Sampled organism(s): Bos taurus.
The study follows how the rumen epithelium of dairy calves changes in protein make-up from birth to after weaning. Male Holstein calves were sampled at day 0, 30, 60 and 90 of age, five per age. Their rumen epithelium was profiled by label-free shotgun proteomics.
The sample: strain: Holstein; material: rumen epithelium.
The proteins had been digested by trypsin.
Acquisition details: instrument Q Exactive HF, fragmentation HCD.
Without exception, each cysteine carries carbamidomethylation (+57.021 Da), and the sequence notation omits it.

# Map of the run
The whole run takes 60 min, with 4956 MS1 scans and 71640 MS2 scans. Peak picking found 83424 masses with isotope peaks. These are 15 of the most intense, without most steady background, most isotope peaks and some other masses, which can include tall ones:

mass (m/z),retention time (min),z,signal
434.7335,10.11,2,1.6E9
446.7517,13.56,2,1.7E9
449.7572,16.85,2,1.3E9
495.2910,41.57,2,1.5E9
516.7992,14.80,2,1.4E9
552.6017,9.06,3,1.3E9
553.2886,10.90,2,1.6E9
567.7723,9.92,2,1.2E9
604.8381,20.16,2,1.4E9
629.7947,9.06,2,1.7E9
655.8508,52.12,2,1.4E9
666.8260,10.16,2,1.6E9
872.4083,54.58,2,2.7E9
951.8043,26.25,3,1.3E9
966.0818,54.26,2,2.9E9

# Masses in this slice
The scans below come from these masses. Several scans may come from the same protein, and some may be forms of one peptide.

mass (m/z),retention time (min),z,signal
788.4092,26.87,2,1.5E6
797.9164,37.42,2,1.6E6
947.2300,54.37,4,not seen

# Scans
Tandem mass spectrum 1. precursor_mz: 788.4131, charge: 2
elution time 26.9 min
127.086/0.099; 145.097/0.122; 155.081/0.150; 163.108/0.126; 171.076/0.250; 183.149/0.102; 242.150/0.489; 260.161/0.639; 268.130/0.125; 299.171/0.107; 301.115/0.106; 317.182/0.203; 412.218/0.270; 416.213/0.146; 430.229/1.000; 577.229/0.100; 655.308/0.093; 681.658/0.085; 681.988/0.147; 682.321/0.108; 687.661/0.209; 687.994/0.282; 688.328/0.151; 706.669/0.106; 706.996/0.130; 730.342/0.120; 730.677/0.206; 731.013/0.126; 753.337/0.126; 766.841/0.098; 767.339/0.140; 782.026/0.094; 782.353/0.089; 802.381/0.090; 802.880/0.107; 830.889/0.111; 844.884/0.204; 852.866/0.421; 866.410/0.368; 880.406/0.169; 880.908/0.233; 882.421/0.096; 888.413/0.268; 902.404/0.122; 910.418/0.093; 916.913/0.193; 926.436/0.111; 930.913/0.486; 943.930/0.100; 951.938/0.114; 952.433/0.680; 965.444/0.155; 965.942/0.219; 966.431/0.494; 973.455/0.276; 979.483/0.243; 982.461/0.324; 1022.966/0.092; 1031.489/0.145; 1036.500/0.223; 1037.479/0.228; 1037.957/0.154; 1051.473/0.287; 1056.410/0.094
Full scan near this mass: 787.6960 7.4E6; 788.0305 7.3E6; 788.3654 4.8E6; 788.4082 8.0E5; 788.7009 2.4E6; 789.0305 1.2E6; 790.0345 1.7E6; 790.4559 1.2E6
ID: unknown

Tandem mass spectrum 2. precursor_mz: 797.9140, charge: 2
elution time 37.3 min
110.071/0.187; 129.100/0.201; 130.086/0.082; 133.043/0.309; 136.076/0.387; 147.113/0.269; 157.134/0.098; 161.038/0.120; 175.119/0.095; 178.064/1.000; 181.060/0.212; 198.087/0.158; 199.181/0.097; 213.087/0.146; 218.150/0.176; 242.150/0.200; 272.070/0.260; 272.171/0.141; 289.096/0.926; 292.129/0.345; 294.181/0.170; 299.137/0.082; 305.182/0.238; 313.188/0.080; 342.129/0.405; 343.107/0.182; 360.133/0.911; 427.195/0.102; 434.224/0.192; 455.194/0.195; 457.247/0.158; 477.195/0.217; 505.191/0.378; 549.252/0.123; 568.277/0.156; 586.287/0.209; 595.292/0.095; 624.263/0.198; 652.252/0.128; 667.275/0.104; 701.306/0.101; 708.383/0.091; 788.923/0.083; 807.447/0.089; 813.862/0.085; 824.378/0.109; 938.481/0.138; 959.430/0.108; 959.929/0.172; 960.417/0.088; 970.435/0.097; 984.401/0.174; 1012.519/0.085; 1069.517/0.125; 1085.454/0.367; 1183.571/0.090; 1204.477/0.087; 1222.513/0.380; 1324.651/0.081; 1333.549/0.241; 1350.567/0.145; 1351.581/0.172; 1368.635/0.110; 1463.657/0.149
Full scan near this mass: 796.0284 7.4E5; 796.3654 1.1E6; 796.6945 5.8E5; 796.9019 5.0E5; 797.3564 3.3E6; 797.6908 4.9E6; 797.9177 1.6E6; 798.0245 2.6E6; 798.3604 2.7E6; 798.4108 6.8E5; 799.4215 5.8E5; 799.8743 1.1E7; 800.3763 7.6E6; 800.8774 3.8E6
ID: LINANMMVLGHEPR - 0.90
Interpreted peaks: 110.07 = H immonium; 272.17 = y2+; 938.48 = y8+; 1069.52 = y9+; 1368.64 = y12+; 199.18 = a2+; 595.29 = y5+; 175.12 = y1+; 708.38 = y6+; 1183.57 = y10+; 807.45 = y7+

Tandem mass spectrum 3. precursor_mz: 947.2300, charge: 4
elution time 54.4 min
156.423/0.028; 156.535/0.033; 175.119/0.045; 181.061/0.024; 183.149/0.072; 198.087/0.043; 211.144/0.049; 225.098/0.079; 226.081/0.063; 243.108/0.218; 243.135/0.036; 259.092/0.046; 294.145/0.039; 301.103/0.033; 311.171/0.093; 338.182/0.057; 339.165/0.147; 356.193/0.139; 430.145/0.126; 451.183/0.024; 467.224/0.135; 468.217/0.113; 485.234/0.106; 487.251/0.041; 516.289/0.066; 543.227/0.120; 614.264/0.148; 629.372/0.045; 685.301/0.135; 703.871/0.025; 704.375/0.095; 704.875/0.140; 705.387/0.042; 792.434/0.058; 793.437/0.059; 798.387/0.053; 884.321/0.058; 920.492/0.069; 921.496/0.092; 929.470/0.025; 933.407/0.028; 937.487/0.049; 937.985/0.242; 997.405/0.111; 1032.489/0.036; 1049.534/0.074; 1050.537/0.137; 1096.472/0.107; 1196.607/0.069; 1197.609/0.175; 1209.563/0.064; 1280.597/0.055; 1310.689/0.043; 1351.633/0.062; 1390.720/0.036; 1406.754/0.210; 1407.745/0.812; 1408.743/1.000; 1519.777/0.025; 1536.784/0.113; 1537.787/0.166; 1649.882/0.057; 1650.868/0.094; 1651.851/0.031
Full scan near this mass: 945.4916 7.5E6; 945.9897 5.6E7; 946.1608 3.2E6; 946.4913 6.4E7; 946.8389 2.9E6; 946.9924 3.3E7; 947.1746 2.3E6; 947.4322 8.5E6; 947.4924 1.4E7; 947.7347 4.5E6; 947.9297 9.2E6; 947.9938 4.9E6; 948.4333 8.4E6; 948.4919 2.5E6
ID: no confident match
Some peaks fit a peptide that may have been co-isolated: QNLEPLFEQYINNLR/2 at m/z 945.99, with 175.12 = y1+; 243.11 = b2+; 356.19 = b3+; 485.23 = b4+; 516.29 = y4+; 629.37 = y5+; 792.43 = y6+; 920.49 = y7+; 1049.53 = y8+; 1196.61 = y9+

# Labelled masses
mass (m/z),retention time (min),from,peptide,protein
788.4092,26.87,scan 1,unknown,-
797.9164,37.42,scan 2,LINANMMVLGHEPR,PSMD14
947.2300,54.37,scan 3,unknown,-